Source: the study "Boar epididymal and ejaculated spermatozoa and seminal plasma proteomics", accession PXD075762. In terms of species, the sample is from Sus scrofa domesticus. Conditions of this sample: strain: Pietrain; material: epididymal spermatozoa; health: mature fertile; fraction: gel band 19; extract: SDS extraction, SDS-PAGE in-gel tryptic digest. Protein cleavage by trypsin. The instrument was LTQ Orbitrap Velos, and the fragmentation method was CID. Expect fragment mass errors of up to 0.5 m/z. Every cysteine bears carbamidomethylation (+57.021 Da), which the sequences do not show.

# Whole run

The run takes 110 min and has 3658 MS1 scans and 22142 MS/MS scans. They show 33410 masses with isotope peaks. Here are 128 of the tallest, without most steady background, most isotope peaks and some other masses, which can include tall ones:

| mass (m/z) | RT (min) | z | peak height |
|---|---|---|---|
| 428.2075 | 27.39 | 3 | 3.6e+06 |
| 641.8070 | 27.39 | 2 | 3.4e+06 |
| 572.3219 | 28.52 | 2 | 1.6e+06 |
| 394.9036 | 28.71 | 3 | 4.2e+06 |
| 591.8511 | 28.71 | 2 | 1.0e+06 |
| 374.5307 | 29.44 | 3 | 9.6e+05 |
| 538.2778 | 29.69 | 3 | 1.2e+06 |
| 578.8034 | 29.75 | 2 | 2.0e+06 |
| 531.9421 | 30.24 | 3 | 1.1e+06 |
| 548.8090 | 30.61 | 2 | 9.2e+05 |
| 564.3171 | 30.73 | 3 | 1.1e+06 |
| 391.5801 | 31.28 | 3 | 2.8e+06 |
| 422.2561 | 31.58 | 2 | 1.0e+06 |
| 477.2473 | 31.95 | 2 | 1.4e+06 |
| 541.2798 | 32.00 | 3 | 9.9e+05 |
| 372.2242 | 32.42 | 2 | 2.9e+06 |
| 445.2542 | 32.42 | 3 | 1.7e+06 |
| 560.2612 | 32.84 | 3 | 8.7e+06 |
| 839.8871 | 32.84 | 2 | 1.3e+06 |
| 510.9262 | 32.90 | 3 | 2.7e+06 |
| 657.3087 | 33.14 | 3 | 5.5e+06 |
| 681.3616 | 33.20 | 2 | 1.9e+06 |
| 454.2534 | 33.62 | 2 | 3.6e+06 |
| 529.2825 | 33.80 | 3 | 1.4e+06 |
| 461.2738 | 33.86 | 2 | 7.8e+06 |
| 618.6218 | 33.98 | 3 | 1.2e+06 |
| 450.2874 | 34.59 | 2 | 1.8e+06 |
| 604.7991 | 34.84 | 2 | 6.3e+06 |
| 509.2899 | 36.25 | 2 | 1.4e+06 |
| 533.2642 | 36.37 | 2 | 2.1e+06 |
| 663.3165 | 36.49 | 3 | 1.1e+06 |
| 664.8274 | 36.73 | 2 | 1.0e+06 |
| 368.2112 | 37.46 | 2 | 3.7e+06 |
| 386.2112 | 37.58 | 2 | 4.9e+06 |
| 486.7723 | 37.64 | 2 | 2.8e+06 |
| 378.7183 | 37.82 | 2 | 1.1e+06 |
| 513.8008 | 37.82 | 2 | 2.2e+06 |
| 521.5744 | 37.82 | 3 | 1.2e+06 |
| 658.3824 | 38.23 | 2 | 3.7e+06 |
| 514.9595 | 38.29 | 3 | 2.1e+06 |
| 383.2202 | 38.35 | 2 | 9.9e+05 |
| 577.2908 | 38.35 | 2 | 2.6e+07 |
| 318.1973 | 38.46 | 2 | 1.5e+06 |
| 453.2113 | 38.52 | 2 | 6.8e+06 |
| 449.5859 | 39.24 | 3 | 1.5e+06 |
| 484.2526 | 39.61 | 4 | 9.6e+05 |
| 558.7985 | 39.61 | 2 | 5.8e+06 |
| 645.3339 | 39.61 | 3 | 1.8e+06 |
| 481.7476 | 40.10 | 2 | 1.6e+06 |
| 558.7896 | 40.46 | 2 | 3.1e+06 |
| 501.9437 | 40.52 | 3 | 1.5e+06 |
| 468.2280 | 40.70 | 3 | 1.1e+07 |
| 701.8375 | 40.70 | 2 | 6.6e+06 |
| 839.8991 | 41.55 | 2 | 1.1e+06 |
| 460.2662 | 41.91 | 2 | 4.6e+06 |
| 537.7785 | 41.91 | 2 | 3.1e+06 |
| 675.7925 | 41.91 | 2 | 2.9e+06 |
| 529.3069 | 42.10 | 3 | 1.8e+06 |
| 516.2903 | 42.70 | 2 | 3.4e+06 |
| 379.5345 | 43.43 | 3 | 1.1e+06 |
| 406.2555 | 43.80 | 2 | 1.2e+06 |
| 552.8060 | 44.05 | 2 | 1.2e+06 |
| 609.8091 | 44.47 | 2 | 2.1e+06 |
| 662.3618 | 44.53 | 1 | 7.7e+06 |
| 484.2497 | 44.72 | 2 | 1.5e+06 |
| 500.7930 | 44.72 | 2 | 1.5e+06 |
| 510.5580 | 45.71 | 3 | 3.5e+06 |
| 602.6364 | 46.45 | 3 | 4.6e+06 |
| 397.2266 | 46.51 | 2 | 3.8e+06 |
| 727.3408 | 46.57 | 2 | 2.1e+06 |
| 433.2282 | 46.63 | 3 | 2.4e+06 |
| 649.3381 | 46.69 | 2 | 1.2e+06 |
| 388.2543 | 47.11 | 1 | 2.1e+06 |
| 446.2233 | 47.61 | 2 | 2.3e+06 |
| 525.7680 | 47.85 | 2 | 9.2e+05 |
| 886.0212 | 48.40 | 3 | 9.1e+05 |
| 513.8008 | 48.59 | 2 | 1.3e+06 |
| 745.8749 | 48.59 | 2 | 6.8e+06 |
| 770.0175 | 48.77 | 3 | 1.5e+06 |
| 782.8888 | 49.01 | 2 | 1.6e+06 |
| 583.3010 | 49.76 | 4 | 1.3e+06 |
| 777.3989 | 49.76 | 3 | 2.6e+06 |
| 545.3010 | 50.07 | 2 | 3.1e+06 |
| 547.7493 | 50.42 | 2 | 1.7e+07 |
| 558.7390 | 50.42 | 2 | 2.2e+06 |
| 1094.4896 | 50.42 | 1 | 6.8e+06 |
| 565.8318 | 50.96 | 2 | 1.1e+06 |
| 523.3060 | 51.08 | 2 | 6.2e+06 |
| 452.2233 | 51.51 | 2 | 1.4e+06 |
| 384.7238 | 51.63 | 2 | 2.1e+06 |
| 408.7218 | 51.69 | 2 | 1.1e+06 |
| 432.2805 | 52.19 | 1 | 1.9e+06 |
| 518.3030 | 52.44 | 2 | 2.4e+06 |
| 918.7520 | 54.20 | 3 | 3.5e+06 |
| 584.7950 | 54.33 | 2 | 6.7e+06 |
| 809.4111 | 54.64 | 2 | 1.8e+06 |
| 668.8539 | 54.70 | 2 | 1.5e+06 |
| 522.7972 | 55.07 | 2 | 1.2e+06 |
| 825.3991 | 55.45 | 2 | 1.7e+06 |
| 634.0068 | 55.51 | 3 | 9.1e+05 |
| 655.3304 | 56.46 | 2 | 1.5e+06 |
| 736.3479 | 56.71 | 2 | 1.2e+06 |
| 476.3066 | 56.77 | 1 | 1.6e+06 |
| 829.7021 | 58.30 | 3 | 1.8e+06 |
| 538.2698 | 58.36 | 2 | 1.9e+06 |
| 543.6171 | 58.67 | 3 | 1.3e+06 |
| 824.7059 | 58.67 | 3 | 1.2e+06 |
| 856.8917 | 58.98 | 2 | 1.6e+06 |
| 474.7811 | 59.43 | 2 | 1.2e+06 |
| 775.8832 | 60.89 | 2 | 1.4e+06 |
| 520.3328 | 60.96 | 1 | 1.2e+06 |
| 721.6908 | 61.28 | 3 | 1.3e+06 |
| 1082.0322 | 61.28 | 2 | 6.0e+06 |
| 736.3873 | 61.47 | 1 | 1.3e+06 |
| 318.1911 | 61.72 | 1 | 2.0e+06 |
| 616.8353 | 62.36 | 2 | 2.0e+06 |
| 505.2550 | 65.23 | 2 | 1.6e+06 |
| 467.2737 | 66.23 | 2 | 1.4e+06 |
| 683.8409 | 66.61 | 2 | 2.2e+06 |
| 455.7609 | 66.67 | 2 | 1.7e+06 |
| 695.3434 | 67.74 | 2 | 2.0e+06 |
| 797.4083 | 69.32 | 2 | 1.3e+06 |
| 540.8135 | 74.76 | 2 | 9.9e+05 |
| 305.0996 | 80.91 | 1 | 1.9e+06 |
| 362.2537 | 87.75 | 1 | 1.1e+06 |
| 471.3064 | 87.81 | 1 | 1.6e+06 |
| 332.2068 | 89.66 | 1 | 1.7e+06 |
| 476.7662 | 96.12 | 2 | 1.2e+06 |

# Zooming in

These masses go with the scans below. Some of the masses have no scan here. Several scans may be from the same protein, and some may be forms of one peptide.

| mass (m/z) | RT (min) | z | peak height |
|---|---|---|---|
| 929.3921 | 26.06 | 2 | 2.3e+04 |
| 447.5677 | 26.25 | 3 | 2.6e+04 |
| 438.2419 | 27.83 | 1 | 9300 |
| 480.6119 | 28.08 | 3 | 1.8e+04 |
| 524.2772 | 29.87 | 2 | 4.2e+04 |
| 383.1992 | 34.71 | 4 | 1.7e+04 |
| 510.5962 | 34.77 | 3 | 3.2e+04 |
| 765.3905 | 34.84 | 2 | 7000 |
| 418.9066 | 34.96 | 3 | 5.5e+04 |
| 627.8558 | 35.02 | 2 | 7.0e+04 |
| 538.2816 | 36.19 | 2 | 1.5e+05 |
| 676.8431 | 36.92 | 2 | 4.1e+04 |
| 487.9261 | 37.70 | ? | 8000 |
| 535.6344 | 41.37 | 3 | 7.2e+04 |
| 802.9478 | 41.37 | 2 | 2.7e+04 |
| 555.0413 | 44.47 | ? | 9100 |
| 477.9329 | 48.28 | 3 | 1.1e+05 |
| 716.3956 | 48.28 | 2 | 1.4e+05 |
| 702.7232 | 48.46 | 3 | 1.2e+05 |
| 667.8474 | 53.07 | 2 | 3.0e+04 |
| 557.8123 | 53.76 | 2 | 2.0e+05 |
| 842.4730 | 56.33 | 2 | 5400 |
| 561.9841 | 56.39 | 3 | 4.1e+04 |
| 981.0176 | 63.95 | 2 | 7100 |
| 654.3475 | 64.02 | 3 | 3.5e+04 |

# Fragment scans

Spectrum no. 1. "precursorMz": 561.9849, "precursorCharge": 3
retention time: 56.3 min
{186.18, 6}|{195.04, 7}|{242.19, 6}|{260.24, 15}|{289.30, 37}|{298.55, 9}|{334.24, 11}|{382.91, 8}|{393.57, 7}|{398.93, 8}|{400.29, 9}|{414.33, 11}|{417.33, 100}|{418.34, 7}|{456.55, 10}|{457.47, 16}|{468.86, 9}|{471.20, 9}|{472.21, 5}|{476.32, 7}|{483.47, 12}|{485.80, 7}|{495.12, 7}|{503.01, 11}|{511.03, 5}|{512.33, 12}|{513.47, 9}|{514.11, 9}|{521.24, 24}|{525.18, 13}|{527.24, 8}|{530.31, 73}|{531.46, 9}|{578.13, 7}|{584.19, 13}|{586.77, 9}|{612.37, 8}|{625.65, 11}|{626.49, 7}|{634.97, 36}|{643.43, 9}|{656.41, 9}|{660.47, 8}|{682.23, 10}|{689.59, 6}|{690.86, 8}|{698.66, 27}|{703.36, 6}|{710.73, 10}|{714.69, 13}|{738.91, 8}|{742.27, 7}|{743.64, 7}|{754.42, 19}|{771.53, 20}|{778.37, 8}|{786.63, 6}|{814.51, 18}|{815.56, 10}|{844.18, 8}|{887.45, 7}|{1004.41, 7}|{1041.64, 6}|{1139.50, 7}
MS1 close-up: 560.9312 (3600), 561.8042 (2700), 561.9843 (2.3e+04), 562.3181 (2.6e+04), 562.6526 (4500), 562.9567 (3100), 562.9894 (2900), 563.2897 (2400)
Match: KEPTVTSAVGALLQNR
How sure: 0.99
Protein: Zinc finger C2HC-type containing 1B (ZC2HC1B, A0A8D1DCC3)
Fragment matches:
289.30	y2 +NR
417.33	y3 +Q
530.31	y4 +L
643.43	y5 +L
771.53	y7 +GA
778.37	y15++
656.41	b6
814.51	b8 +SA
457.47	b9++ +V
485.80	b10++ +G
1041.64	b11 +A
521.24	b11++
578.13	b12++ +L
698.66	b14++ +LQ
400.29	y3-NH3
754.42	y7-NH3
398.93	b8-H2O++
625.65	b13-H2O++
689.59	b14-H2O++
512.33	b11-H2O++ or y4-H2O
418.34	y3 isotope
531.46	y4 isotope
815.56	b8 isotope

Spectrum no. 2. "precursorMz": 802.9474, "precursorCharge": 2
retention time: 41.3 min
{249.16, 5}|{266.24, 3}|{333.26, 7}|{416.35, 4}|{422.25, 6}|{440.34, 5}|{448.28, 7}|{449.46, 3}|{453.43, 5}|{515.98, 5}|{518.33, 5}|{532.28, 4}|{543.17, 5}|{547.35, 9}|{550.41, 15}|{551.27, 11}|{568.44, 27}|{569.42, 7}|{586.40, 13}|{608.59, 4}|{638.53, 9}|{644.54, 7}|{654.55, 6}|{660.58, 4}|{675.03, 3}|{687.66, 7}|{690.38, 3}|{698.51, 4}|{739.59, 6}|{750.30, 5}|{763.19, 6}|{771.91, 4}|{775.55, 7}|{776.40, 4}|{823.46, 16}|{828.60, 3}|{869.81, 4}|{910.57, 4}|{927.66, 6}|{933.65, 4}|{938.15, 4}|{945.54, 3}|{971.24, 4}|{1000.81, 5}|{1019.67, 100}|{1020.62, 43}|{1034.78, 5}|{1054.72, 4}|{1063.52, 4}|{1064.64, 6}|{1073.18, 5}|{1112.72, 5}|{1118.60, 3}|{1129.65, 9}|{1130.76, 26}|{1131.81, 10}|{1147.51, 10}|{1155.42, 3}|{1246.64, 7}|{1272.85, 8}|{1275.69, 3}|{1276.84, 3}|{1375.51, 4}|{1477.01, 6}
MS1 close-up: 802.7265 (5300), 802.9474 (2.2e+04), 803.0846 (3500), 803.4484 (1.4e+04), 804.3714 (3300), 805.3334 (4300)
Match: ETVKQPVYIVDVSK
How sure: 0.99
Protein: NADH dehydrogenase [ubiquinone] 1 alpha subcomplex subunit 9, mitochondrial (NDUFA9, A0A287AE88)
Fragment matches:
333.26	y3 +VSK
448.28	y4 +D
547.35	y5 +V
660.58	y6 +I
823.46	y7 +Y
1019.67	y9 +PV
1147.51	y10 +Q
1275.69	y11 +K
638.53	y11++
586.40	b5
945.54	b8 +PVY
1272.85	b11 +IVD
1129.65	y10-H2O
1130.76	y10-NH3
440.34	b4-H2O
568.44	b5-H2O
927.66	b8-H2O
1020.62	y9 isotope
1131.81	y10-NH3 isotope
1276.84	y11 isotope

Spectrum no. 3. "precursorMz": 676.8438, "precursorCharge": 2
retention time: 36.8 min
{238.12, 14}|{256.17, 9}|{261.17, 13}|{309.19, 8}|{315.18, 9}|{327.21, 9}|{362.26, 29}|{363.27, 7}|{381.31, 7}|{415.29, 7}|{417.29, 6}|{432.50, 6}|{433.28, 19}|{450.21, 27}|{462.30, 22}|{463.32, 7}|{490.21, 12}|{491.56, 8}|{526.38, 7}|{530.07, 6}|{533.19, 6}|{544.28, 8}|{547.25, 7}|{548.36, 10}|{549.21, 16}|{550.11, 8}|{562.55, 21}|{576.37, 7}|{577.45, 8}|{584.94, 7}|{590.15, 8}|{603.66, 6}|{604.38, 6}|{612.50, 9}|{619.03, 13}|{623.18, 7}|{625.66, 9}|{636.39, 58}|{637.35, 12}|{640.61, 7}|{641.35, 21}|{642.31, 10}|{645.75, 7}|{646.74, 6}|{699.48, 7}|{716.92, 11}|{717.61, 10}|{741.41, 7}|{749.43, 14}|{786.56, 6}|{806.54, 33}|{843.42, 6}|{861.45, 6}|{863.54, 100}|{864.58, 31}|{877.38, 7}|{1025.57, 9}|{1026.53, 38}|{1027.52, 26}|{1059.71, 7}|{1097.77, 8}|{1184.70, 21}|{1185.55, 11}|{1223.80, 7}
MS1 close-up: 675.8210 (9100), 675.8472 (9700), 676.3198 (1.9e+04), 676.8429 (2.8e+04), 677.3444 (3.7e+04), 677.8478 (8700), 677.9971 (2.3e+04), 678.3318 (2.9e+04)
Match: APSAYGGLSVTSSR
How sure: 0.99
Protein: IF rod domain-containing protein (LOC110255312, A0A8D0XUC6)
Fragment matches:
450.21	y4
549.21	y5 +V
636.39	y6 +S
749.43	y7 +L
806.54	y8 +G
863.54	y9 +G
1026.53	y10 +Y
1097.77	y11 +A
1184.70	y12 +S
641.35	y13++ +P
256.17	b3 +APS
327.21	b4 +A
490.21	b5 +Y
547.25	b6 +G
604.38	b7 +G
717.61	b8 +L
433.28	y4-NH3
238.12	b3-H2O
309.19	b4-H2O
699.48	b8-H2O
786.56	b9-H2O
462.30	a5
576.37	a7
550.11	y5 isotope
637.35	y6 isotope
864.58	y9 isotope
1027.52	y10 isotope
1185.55	y12 isotope

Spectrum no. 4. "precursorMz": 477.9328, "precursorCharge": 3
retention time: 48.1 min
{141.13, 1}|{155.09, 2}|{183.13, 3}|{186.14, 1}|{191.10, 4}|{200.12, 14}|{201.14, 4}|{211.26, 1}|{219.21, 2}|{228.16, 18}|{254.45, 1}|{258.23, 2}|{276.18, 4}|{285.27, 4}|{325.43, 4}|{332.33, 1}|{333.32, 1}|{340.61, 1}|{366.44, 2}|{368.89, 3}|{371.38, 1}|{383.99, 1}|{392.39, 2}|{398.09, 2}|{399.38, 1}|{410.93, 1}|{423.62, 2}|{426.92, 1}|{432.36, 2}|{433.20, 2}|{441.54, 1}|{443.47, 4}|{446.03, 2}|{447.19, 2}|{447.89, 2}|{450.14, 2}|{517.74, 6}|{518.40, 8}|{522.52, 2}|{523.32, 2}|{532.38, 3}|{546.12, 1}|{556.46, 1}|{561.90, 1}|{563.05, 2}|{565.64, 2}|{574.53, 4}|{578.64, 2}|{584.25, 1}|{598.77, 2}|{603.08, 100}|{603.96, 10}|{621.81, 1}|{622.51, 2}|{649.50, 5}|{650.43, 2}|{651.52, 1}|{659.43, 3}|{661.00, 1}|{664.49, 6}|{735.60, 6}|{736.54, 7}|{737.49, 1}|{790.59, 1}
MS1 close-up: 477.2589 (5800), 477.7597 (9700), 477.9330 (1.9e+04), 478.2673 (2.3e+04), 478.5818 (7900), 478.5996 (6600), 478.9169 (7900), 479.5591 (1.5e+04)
Match: NLGIGKISPFEEK
How sure: 0.99
Protein: Malate dehydrogenase, mitochondrial (MDH2, P00346)
Fragment matches:
276.18	y2 +EK
649.50	y5 +PFE
325.43	y5++
736.54	y6 +S
368.89	y6++
574.53	y10++
603.08	y11++ +G
659.43	y12++ +L
228.16	b2 +NL
285.27	b3 +G
200.12	a2 or b4++
650.43	y5 isotope
737.49	y6 isotope

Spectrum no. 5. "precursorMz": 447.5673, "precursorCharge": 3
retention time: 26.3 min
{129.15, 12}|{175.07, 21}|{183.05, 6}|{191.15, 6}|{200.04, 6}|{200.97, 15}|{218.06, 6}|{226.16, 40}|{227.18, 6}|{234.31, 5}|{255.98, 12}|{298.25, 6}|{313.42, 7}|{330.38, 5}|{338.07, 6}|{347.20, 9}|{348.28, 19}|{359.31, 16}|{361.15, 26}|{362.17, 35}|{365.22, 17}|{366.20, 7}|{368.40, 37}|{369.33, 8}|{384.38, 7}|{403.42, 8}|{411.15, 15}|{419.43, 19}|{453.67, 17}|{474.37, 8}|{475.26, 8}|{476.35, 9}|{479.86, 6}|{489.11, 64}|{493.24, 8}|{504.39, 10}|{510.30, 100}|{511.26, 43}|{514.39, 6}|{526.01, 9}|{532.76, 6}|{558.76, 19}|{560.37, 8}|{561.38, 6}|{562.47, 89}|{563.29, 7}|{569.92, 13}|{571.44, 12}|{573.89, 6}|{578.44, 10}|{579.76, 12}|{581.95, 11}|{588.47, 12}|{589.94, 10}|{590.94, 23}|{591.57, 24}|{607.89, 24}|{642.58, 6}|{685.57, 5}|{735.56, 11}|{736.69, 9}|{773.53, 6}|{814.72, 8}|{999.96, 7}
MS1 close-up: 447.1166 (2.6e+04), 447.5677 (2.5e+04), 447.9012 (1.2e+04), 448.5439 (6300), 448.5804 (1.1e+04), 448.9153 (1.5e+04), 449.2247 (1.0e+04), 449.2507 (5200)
Match: CGFAGLPKPTHR
How sure: 0.99
Protein: Actin-like protein 7A (ACTL7A, A0A8D1FNL3)
Fragment matches:
175.07	y1 +R
510.30	y4 +PTH
255.98	y4++
735.56	y6 +PK
368.40	y6++
453.67	y8++ +GL
489.11	y9++ +A
562.47	y10++ +F
590.94	y11++ +G
218.06	b2 +CG
365.22	b3 +F
493.24	b5 +AG
359.31	y6-H2O++
479.86	y9-H2O++
581.95	y11-H2O++
200.04	b2-H2O
347.20	b3-H2O
511.26	y4 isotope

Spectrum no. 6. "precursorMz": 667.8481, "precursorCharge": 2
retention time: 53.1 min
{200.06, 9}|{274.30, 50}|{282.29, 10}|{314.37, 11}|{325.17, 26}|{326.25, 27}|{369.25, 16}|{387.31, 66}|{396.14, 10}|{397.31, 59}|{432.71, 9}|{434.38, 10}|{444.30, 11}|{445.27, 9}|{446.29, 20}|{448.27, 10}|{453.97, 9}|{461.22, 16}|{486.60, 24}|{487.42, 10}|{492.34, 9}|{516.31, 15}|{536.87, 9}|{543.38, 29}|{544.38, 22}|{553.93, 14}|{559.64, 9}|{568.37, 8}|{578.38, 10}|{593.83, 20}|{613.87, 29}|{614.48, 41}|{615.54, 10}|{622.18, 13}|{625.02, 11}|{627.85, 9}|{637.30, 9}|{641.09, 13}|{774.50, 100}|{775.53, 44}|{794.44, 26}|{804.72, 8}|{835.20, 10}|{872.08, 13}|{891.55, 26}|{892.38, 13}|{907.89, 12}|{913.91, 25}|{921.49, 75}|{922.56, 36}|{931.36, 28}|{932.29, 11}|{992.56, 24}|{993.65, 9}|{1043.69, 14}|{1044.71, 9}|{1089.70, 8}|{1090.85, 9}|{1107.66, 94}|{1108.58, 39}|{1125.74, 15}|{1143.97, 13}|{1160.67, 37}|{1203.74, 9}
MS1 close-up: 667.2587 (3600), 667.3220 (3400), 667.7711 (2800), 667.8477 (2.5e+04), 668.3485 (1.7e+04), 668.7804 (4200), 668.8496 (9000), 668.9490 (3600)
Match: QVDAFCQVIVR
How sure: 0.99
Protein: Probable serine carboxypeptidase CPVL (CPVL, A0A4X1TGI5)
Fragment matches:
274.30	y2 +VR
387.31	y3 +I
614.48	y5 +QV
774.50	y6 +C
921.49	y7 +F
992.56	y8 +A
1107.66	y9 +D
1160.67	b10
369.25	y3-H2O
325.17	b3-H2O
326.25	b3-NH3
397.31	b4-NH3
543.38	b5-H2O
615.54	y5 isotope
775.53	y6 isotope
922.56	y7 isotope
993.65	y8 isotope
1108.58	y9 isotope

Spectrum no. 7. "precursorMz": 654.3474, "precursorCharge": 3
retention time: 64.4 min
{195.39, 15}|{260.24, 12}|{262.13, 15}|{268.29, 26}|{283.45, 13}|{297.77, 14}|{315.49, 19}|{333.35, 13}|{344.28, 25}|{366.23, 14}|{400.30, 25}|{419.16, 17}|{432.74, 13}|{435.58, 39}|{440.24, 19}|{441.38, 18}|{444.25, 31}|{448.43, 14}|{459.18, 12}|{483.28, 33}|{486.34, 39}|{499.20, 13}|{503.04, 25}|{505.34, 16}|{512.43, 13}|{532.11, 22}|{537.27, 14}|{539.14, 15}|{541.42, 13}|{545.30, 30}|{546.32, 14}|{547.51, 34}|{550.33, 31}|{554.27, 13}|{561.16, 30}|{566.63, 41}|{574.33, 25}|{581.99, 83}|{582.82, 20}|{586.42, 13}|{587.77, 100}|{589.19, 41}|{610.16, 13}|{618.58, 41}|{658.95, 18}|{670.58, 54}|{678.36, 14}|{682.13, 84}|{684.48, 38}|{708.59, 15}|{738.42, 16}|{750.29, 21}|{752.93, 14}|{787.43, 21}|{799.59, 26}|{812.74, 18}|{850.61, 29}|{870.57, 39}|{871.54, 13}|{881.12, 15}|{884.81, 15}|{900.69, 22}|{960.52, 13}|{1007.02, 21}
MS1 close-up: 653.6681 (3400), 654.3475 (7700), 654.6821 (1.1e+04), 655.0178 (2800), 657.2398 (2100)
Match: ISPFEEKM[Oxidation]IAEAIPELK
How sure: 0.99
Protein: Malate dehydrogenase, mitochondrial (MDH2, P00346)
Fragment matches:
260.24	y2 +LK
195.39	y3++ +E
486.34	y4 +P
670.58	y6 +AI
799.59	y7 +E
400.30	y7++
870.57	y8 +A
435.58	y8++
881.12	y15++
587.77	y15+++
574.33	b5
581.99	b10++
682.13	b12++ +EA
738.42	b13++ +I
960.52	b8-H2O
871.54	y8 isotope

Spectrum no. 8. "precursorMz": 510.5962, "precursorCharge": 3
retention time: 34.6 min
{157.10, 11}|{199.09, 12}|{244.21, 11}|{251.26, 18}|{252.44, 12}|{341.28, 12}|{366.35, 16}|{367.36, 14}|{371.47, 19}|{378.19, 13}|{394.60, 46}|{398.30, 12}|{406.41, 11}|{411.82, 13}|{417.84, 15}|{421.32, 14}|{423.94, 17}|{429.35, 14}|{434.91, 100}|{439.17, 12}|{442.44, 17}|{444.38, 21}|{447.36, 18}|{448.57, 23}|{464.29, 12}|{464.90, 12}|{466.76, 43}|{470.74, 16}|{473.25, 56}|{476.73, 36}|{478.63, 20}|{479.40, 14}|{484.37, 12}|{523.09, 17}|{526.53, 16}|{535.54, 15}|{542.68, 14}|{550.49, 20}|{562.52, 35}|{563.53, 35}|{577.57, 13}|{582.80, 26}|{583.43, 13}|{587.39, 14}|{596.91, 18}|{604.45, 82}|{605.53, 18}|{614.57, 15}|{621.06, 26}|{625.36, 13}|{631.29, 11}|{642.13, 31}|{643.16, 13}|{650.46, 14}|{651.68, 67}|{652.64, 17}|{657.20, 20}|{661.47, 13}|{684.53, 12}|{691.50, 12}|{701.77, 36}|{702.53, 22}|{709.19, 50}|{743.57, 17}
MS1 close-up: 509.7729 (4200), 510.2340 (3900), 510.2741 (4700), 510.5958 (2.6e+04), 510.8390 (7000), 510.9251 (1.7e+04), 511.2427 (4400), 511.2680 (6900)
Match: IDHLYTPKDWNK
How sure: 0.99
Protein: NTR domain-containing protein (LOC110261265, A0A8D1C775)
Fragment matches:
447.36	y3 +WNK
562.52	y4 +D
394.60	y6++ +PK
526.53	y8++ +YT
582.80	y9++ +L
651.68	y10++ +H
434.91	y10+++
709.19	y11++ +D
473.25	y11+++
366.35	b3 +IDH
743.57	b6 +LYT
542.68	b9++ +PKD

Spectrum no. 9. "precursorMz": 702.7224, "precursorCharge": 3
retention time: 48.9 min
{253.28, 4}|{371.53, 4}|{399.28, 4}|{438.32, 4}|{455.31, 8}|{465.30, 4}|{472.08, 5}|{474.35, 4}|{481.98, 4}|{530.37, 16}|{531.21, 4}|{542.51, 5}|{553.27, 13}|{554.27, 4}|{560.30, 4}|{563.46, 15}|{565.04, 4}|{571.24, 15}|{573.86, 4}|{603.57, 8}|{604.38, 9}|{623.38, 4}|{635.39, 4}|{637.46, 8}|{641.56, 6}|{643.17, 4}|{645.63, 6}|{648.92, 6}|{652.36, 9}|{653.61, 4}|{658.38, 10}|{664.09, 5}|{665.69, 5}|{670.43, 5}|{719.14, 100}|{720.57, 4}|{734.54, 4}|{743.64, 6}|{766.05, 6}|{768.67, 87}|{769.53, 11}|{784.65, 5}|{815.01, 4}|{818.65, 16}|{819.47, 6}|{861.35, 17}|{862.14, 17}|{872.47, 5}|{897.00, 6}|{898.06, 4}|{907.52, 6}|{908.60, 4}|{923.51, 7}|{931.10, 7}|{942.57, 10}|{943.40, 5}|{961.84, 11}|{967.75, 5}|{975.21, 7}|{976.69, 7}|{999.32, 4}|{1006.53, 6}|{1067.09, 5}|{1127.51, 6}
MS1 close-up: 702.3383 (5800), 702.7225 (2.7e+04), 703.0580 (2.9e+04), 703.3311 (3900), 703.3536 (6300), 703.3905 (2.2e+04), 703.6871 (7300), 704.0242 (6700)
Match: ALEASVVPTRPGLAVDPASGAK
How sure: 0.90
Protein: Zinc finger C2HC-type containing 1B (ZC2HC1B, A0A8D1DCC3)
Fragment matches:
530.37	y6
719.14	y15++
768.67	y16++ +V
861.35	y18++ +SV
961.84	y20++ +EA
571.24	b6
553.27	b6-H2O
652.36	b7-H2O
637.46	b13-H2O++
531.21	y6 isotope
554.27	b6-H2O isotope

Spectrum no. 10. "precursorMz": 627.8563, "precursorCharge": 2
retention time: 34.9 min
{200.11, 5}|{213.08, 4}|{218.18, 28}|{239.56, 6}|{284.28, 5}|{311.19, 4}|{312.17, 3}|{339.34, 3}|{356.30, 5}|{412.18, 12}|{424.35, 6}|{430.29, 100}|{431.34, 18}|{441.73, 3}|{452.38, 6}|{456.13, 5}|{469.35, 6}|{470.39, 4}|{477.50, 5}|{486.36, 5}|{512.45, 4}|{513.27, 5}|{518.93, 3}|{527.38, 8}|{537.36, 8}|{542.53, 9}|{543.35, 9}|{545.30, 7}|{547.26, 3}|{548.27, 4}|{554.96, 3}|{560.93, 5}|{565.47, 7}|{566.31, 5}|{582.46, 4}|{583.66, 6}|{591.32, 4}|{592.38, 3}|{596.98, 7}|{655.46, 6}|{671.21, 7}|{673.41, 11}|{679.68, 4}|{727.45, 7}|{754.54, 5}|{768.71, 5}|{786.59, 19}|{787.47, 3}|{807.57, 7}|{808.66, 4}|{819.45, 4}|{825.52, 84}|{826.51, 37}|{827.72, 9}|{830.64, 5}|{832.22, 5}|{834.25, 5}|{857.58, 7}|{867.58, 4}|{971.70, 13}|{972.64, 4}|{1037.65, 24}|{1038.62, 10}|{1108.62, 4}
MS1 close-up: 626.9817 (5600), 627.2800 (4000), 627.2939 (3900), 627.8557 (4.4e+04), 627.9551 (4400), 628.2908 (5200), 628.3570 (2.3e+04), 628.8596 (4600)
Match: GIINAIKDPDAK
How sure: 0.99
Protein: NADH dehydrogenase [ubiquinone] 1 alpha subcomplex subunit 9, mitochondrial (NDUFA9, A0A287AE88)
Fragment matches:
218.18	y2 +AK
430.29	y4 +PD
545.30	y5 +D
673.41	y6 +K
786.59	y7 +I
857.58	y8 +A
971.70	y9 +N
486.36	y9++
284.28	b3 +GII
469.35	b5 +NA
582.46	b6 +I
825.52	b8 +KD
1037.65	b10 +PD
1108.62	b11 +A
412.18	y4-H2O
527.38	y5-H2O
655.46	y6-H2O
452.38	b5-NH3
565.47	b6-NH3
807.57	b8-H2O
431.34	y4 isotope
787.47	y7 isotope
826.51	b8 isotope
972.64	y9 isotope
1038.62	b10 isotope

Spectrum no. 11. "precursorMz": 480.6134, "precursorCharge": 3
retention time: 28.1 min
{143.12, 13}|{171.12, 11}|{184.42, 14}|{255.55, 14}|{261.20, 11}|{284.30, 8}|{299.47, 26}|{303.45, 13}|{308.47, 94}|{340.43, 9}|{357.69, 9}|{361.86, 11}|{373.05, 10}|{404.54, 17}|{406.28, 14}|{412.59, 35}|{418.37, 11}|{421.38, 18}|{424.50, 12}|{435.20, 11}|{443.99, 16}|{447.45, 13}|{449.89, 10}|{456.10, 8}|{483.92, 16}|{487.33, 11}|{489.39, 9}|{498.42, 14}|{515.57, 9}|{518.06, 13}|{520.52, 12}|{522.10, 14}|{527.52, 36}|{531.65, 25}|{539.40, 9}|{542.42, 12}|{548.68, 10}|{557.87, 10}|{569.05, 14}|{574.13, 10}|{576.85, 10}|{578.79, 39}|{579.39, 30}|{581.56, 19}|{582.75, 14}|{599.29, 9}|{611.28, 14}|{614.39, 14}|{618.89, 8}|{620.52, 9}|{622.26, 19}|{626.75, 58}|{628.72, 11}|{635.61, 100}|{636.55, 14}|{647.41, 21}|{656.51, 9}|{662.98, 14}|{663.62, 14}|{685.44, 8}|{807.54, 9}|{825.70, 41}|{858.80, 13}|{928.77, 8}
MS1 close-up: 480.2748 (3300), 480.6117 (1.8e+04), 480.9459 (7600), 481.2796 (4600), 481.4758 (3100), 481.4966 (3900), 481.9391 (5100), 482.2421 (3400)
Against scan 10, this peptide measures about 185.12 Da heavier. Shared peaks include that scan's b3 and b8. Shifted by that mass, divided by the ion's charge: scan 10's y9++ to 578.79 (y11++ here).
Match: GIINAIKDPDAKGK
How sure: 0.95
Protein: NADH dehydrogenase [ubiquinone] 1 alpha subcomplex subunit 9, mitochondrial (NDUFA9, A0A287AE88)
Fragment matches:
308.47	y6++
522.10	y10++
578.79	y11++ +N
635.61	y12++ +I
171.12	b2 +GI
284.30	b3 +I
825.70	b8
618.89	b12++
647.41	b13++ +G
143.12	a2

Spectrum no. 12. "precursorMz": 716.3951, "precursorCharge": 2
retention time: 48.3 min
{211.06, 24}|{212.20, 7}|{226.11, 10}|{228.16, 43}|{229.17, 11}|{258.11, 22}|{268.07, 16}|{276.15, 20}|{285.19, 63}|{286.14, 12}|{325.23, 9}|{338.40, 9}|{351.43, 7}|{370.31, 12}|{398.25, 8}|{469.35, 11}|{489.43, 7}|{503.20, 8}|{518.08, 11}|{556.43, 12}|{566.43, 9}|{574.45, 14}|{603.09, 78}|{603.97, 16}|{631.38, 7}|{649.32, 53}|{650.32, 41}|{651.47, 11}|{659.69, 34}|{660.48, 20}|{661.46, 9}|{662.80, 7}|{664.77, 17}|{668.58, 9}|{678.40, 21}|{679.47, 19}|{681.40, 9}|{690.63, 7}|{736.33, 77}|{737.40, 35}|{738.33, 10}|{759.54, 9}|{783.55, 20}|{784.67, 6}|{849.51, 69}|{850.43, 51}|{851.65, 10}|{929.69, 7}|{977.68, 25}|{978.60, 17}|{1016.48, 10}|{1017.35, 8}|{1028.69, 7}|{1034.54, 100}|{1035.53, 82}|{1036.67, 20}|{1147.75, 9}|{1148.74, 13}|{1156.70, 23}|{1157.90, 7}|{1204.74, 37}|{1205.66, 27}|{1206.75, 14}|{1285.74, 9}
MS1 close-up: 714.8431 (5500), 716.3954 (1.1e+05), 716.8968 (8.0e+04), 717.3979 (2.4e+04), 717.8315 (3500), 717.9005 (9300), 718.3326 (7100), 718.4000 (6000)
Same neutral mass as scan 4, at another charge and at about the same time. Recurring here: scan 4's b2, b3, y2, y5, y6, y10++, y11++ and y12++.
Match: NLGIGKISPFEEK
How sure: 0.99
Protein: Malate dehydrogenase, mitochondrial (MDH2, P00346)
Fragment matches:
276.15	y2 +EK
649.32	y5 +PFE
736.33	y6 +S
849.51	y7 +I
977.68	y8 +K
489.43	y8++
1034.54	y9 +G
518.08	y9++
1147.75	y10 +I
574.45	y10++
1204.74	y11 +G
603.09	y11++
659.69	y12++ +L
228.16	b2 +NL
285.19	b3 +G
398.25	b4 +I
783.55	b8
1156.70	b11 +PFE
1285.74	b12 +E
258.11	y2-H2O
631.38	y5-H2O
211.06	b2-NH3
268.07	b3-NH3
566.43	b6-NH3
678.40	b7-H2O
370.31	a4
737.40	y6 isotope
784.67	b8 isotope
978.60	y8 isotope
1035.53	y9 isotope
1205.66	y11 isotope

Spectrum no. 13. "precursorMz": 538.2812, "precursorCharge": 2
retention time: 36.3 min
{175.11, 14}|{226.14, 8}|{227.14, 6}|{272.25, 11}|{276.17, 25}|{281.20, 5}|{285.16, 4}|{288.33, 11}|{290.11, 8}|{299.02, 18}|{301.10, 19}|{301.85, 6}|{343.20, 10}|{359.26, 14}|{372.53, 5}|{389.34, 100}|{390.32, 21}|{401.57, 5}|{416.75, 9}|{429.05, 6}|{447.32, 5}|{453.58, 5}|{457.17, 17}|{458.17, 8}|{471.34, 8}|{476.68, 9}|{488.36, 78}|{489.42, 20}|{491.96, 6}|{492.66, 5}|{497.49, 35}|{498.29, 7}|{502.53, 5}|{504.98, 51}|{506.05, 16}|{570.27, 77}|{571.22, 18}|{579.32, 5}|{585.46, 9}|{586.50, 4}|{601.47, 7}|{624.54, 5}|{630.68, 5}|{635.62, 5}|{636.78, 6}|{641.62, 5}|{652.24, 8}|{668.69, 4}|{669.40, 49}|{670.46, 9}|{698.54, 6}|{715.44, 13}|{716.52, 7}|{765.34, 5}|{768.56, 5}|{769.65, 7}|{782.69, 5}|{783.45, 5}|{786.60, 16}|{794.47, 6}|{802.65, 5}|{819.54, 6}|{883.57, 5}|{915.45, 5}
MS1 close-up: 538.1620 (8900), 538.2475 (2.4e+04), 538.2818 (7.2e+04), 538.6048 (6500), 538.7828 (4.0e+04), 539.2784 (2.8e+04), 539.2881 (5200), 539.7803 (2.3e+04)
Match: ECANLVLTR
How sure: 0.99
Protein: Golgi associated RAB2 interactor family member 5B (A0A4X1UEF3)
Fragment matches:
175.11	y1 +R
276.17	y2 +T
389.34	y3 +L
488.36	y4 +V
601.47	y5 +L
715.44	y6 +N
786.60	y7 +A
290.11	b2 +EC
471.34	y4-NH3
768.56	y7-H2O
343.20	b3-H2O
457.17	b4-H2O
570.27	b5-H2O
669.40	b6-H2O
390.32	y3 isotope
489.42	y4 isotope
670.46	b6-H2O isotope
716.52	y6 isotope

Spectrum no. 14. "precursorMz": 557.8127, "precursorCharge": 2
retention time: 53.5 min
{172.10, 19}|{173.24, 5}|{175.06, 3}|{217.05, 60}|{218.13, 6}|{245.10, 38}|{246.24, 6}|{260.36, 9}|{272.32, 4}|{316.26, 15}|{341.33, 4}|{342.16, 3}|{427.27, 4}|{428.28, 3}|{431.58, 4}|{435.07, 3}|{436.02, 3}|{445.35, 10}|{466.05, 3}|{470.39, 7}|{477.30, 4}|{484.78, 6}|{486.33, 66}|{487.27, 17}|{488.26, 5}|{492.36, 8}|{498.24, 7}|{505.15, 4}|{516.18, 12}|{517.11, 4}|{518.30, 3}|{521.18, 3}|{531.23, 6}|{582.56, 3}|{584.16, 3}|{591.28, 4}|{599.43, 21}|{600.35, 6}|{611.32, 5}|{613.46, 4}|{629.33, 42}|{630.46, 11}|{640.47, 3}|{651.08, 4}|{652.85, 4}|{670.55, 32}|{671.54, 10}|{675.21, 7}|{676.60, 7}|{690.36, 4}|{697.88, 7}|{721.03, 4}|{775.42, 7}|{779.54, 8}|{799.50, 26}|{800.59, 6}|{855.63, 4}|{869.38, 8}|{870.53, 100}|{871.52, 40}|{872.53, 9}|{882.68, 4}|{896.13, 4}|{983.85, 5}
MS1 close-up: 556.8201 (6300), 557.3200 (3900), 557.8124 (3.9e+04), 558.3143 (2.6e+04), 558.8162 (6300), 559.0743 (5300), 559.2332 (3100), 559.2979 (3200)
Against scan 7, this peptide measures about 846.41 Da lighter. Recurring here: that scan's y2, y4, y6, y7 and y8.
Match: MIAEAIPELK
How sure: 0.99
Protein: Malate dehydrogenase, mitochondrial (MDH2, P00346)
Fragment matches:
260.36	y2 +LK
486.33	y4 +PE
599.43	y5 +I
670.55	y6 +A
799.50	y7 +E
870.53	y8 +A
492.36	y9++ +I
245.10	b2 +MI
316.26	b3 +A
445.35	b4 +E
516.18	b5 +A
629.33	b6 +I
427.27	b4-H2O
498.24	b5-H2O
611.32	b6-H2O
217.05	a2
487.27	y4 isotope
517.11	b5 isotope
600.35	y5 isotope
630.46	b6 isotope
671.54	y6 isotope
800.59	y7 isotope
871.52	y8 isotope

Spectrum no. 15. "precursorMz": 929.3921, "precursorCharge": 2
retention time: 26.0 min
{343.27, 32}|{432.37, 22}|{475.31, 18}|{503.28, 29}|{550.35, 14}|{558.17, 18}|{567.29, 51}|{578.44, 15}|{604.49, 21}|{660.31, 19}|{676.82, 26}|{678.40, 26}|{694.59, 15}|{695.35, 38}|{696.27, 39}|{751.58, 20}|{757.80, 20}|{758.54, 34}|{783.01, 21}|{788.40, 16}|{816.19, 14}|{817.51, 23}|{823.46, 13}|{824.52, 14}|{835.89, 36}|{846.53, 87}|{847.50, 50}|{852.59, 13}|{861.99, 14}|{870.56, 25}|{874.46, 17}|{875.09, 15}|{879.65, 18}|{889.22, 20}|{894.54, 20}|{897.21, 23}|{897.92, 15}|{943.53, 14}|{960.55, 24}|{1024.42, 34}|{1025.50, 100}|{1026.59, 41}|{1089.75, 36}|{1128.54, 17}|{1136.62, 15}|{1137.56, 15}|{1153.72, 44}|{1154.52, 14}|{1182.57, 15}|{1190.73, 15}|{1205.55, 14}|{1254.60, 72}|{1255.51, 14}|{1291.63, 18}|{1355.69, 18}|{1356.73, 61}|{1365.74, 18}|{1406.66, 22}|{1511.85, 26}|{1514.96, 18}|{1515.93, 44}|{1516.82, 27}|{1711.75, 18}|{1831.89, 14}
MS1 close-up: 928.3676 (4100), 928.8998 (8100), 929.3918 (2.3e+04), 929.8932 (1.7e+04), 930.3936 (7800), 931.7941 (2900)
Match: GEGVCTTQN[Deamidated]SQQCM[Oxidation]LK
How sure: 0.35
Close rivals: GEGVCTTQ[Deamidated]NSQQCM[Oxidation]LK (prob. 0.25); GEGVCTTQNSQQ[Deamidated]CM[Oxidation]LK (prob. 0.20); GEGVCTTQNSQ[Deamidated]QCM[Oxidation]LK (prob. 0.15)
Too few site-determining ions to place the modification firmly.
Protein: Acrosomal vesicle protein 1 (ACRV1, D3K5J6)
Fragment matches (best match):
567.29	y4
695.35	y5 +Q
823.46	y6 +Q
1025.50	y8 +N[Deamidated]S
1153.72	y9 +Q
1254.60	y10 +T
1355.69	y11 +T
1515.93	y12 +C
758.54	y12++
343.27	b4
503.28	b5 +C
1291.63	b12
1711.75	b15 +CM[Oxidation]L
550.35	y4-NH3
1136.62	y9-NH3
475.31	a5
678.40	y5-NH3 or y11++
1026.59	y8 isotope
1255.51	y10 isotope
1516.82	y12 isotope

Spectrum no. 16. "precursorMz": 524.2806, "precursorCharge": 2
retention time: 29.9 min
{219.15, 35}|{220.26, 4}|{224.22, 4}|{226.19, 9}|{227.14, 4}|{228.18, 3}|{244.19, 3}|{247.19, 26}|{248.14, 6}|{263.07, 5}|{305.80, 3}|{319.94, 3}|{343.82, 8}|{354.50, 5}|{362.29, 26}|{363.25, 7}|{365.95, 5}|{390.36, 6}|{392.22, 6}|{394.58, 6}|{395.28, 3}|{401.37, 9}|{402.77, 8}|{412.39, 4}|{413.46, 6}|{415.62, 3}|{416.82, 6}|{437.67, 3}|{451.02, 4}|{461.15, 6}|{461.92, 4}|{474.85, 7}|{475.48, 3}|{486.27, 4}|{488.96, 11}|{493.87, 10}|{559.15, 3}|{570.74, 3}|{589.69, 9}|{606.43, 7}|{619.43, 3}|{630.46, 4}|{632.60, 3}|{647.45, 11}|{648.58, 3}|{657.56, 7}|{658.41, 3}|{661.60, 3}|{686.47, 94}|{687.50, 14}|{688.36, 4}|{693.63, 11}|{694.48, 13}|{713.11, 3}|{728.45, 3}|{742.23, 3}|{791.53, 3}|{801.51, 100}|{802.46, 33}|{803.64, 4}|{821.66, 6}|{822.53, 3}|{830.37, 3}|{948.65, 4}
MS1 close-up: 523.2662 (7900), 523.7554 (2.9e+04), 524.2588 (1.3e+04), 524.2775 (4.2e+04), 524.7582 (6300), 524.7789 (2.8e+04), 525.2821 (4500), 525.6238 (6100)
Match: VFDPAQTAAK
How sure: 0.90
Protein: Zinc finger C2HC-type containing 1B (ZC2HC1B, A0A8D1DCC3)
Fragment matches:
390.36	y4
686.47	y7 +PAQ
343.82	y7++
801.51	y8 +D
401.37	y8++
948.65	y9 +F
247.19	b2 +VF
362.29	b3 +D
219.15	a2
630.46	a6
363.25	b3 isotope
687.50	y7 isotope
802.46	y8 isotope

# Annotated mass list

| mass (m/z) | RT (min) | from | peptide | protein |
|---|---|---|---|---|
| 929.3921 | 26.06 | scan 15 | GEGVCTTQN[Deamidated]SQQCM[Oxidation]LK (site uncertain) | ACRV1 |
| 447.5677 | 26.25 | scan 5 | CGFAGLPKPTHR | ACTL7A |
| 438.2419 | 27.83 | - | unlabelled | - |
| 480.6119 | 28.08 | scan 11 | GIINAIKDPDAKGK | NDUFA9 |
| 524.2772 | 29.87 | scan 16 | VFDPAQTAAK | ZC2HC1B |
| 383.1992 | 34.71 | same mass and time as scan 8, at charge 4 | IDHLYTPKDWNK | NTR domain-containing protein (A0A8D1C775) |
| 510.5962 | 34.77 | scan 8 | IDHLYTPKDWNK | NTR domain-containing protein (A0A8D1C775) |
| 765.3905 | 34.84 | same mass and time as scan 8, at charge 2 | IDHLYTPKDWNK | NTR domain-containing protein (A0A8D1C775) |
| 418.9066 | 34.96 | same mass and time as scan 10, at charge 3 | GIINAIKDPDAK | NDUFA9 |
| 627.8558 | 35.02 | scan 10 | GIINAIKDPDAK | NDUFA9 |
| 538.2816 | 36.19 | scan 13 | ECANLVLTR | Golgi associated RAB2 interactor family member 5B (A0A4X1UEF3) |
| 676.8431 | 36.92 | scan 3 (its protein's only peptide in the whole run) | APSAYGGLSVTSSR | IF rod domain-containing protein (A0A8D0XUC6) (rests on one peptide) |
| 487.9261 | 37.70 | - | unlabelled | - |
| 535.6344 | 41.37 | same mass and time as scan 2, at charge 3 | ETVKQPVYIVDVSK | NDUFA9 |
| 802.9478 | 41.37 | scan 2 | ETVKQPVYIVDVSK | NDUFA9 |
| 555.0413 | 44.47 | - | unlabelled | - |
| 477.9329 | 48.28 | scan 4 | NLGIGKISPFEEK | MDH2 |
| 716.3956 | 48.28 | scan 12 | NLGIGKISPFEEK | MDH2 |
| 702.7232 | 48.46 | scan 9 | ALEASVVPTRPGLAVDPASGAK | ZC2HC1B |
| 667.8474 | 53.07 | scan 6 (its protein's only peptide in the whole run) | QVDAFCQVIVR | CPVL (rests on one peptide) |
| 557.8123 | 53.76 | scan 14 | MIAEAIPELK | MDH2 |
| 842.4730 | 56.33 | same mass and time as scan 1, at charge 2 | KEPTVTSAVGALLQNR | ZC2HC1B |
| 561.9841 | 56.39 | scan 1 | KEPTVTSAVGALLQNR | ZC2HC1B |
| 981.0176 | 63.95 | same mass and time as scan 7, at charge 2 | ISPFEEKM[Oxidation]IAEAIPELK | MDH2 |
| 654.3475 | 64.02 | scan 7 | ISPFEEKM[Oxidation]IAEAIPELK | MDH2 |

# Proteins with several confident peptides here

- Scans 1, 9 and 16: 3 peptides of Zinc finger C2HC-type containing 1B (ZC2HC1B, A0A8D1DCC3). These scans cover residues 148-157 and 172-209 of its 221 residues.
- Scans 2, 10 and 11: 3 peptides of NADH dehydrogenase [ubiquinone] 1 alpha subcomplex subunit 9, mitochondrial (NDUFA9, A0A287AE88). These scans cover residues 234-261 of its 407 residues.
- Scans 4, 7, 12 and 14: 3 peptides of Malate dehydrogenase, mitochondrial (MDH2, P00346). These scans cover residues 302-324 of its 338 residues.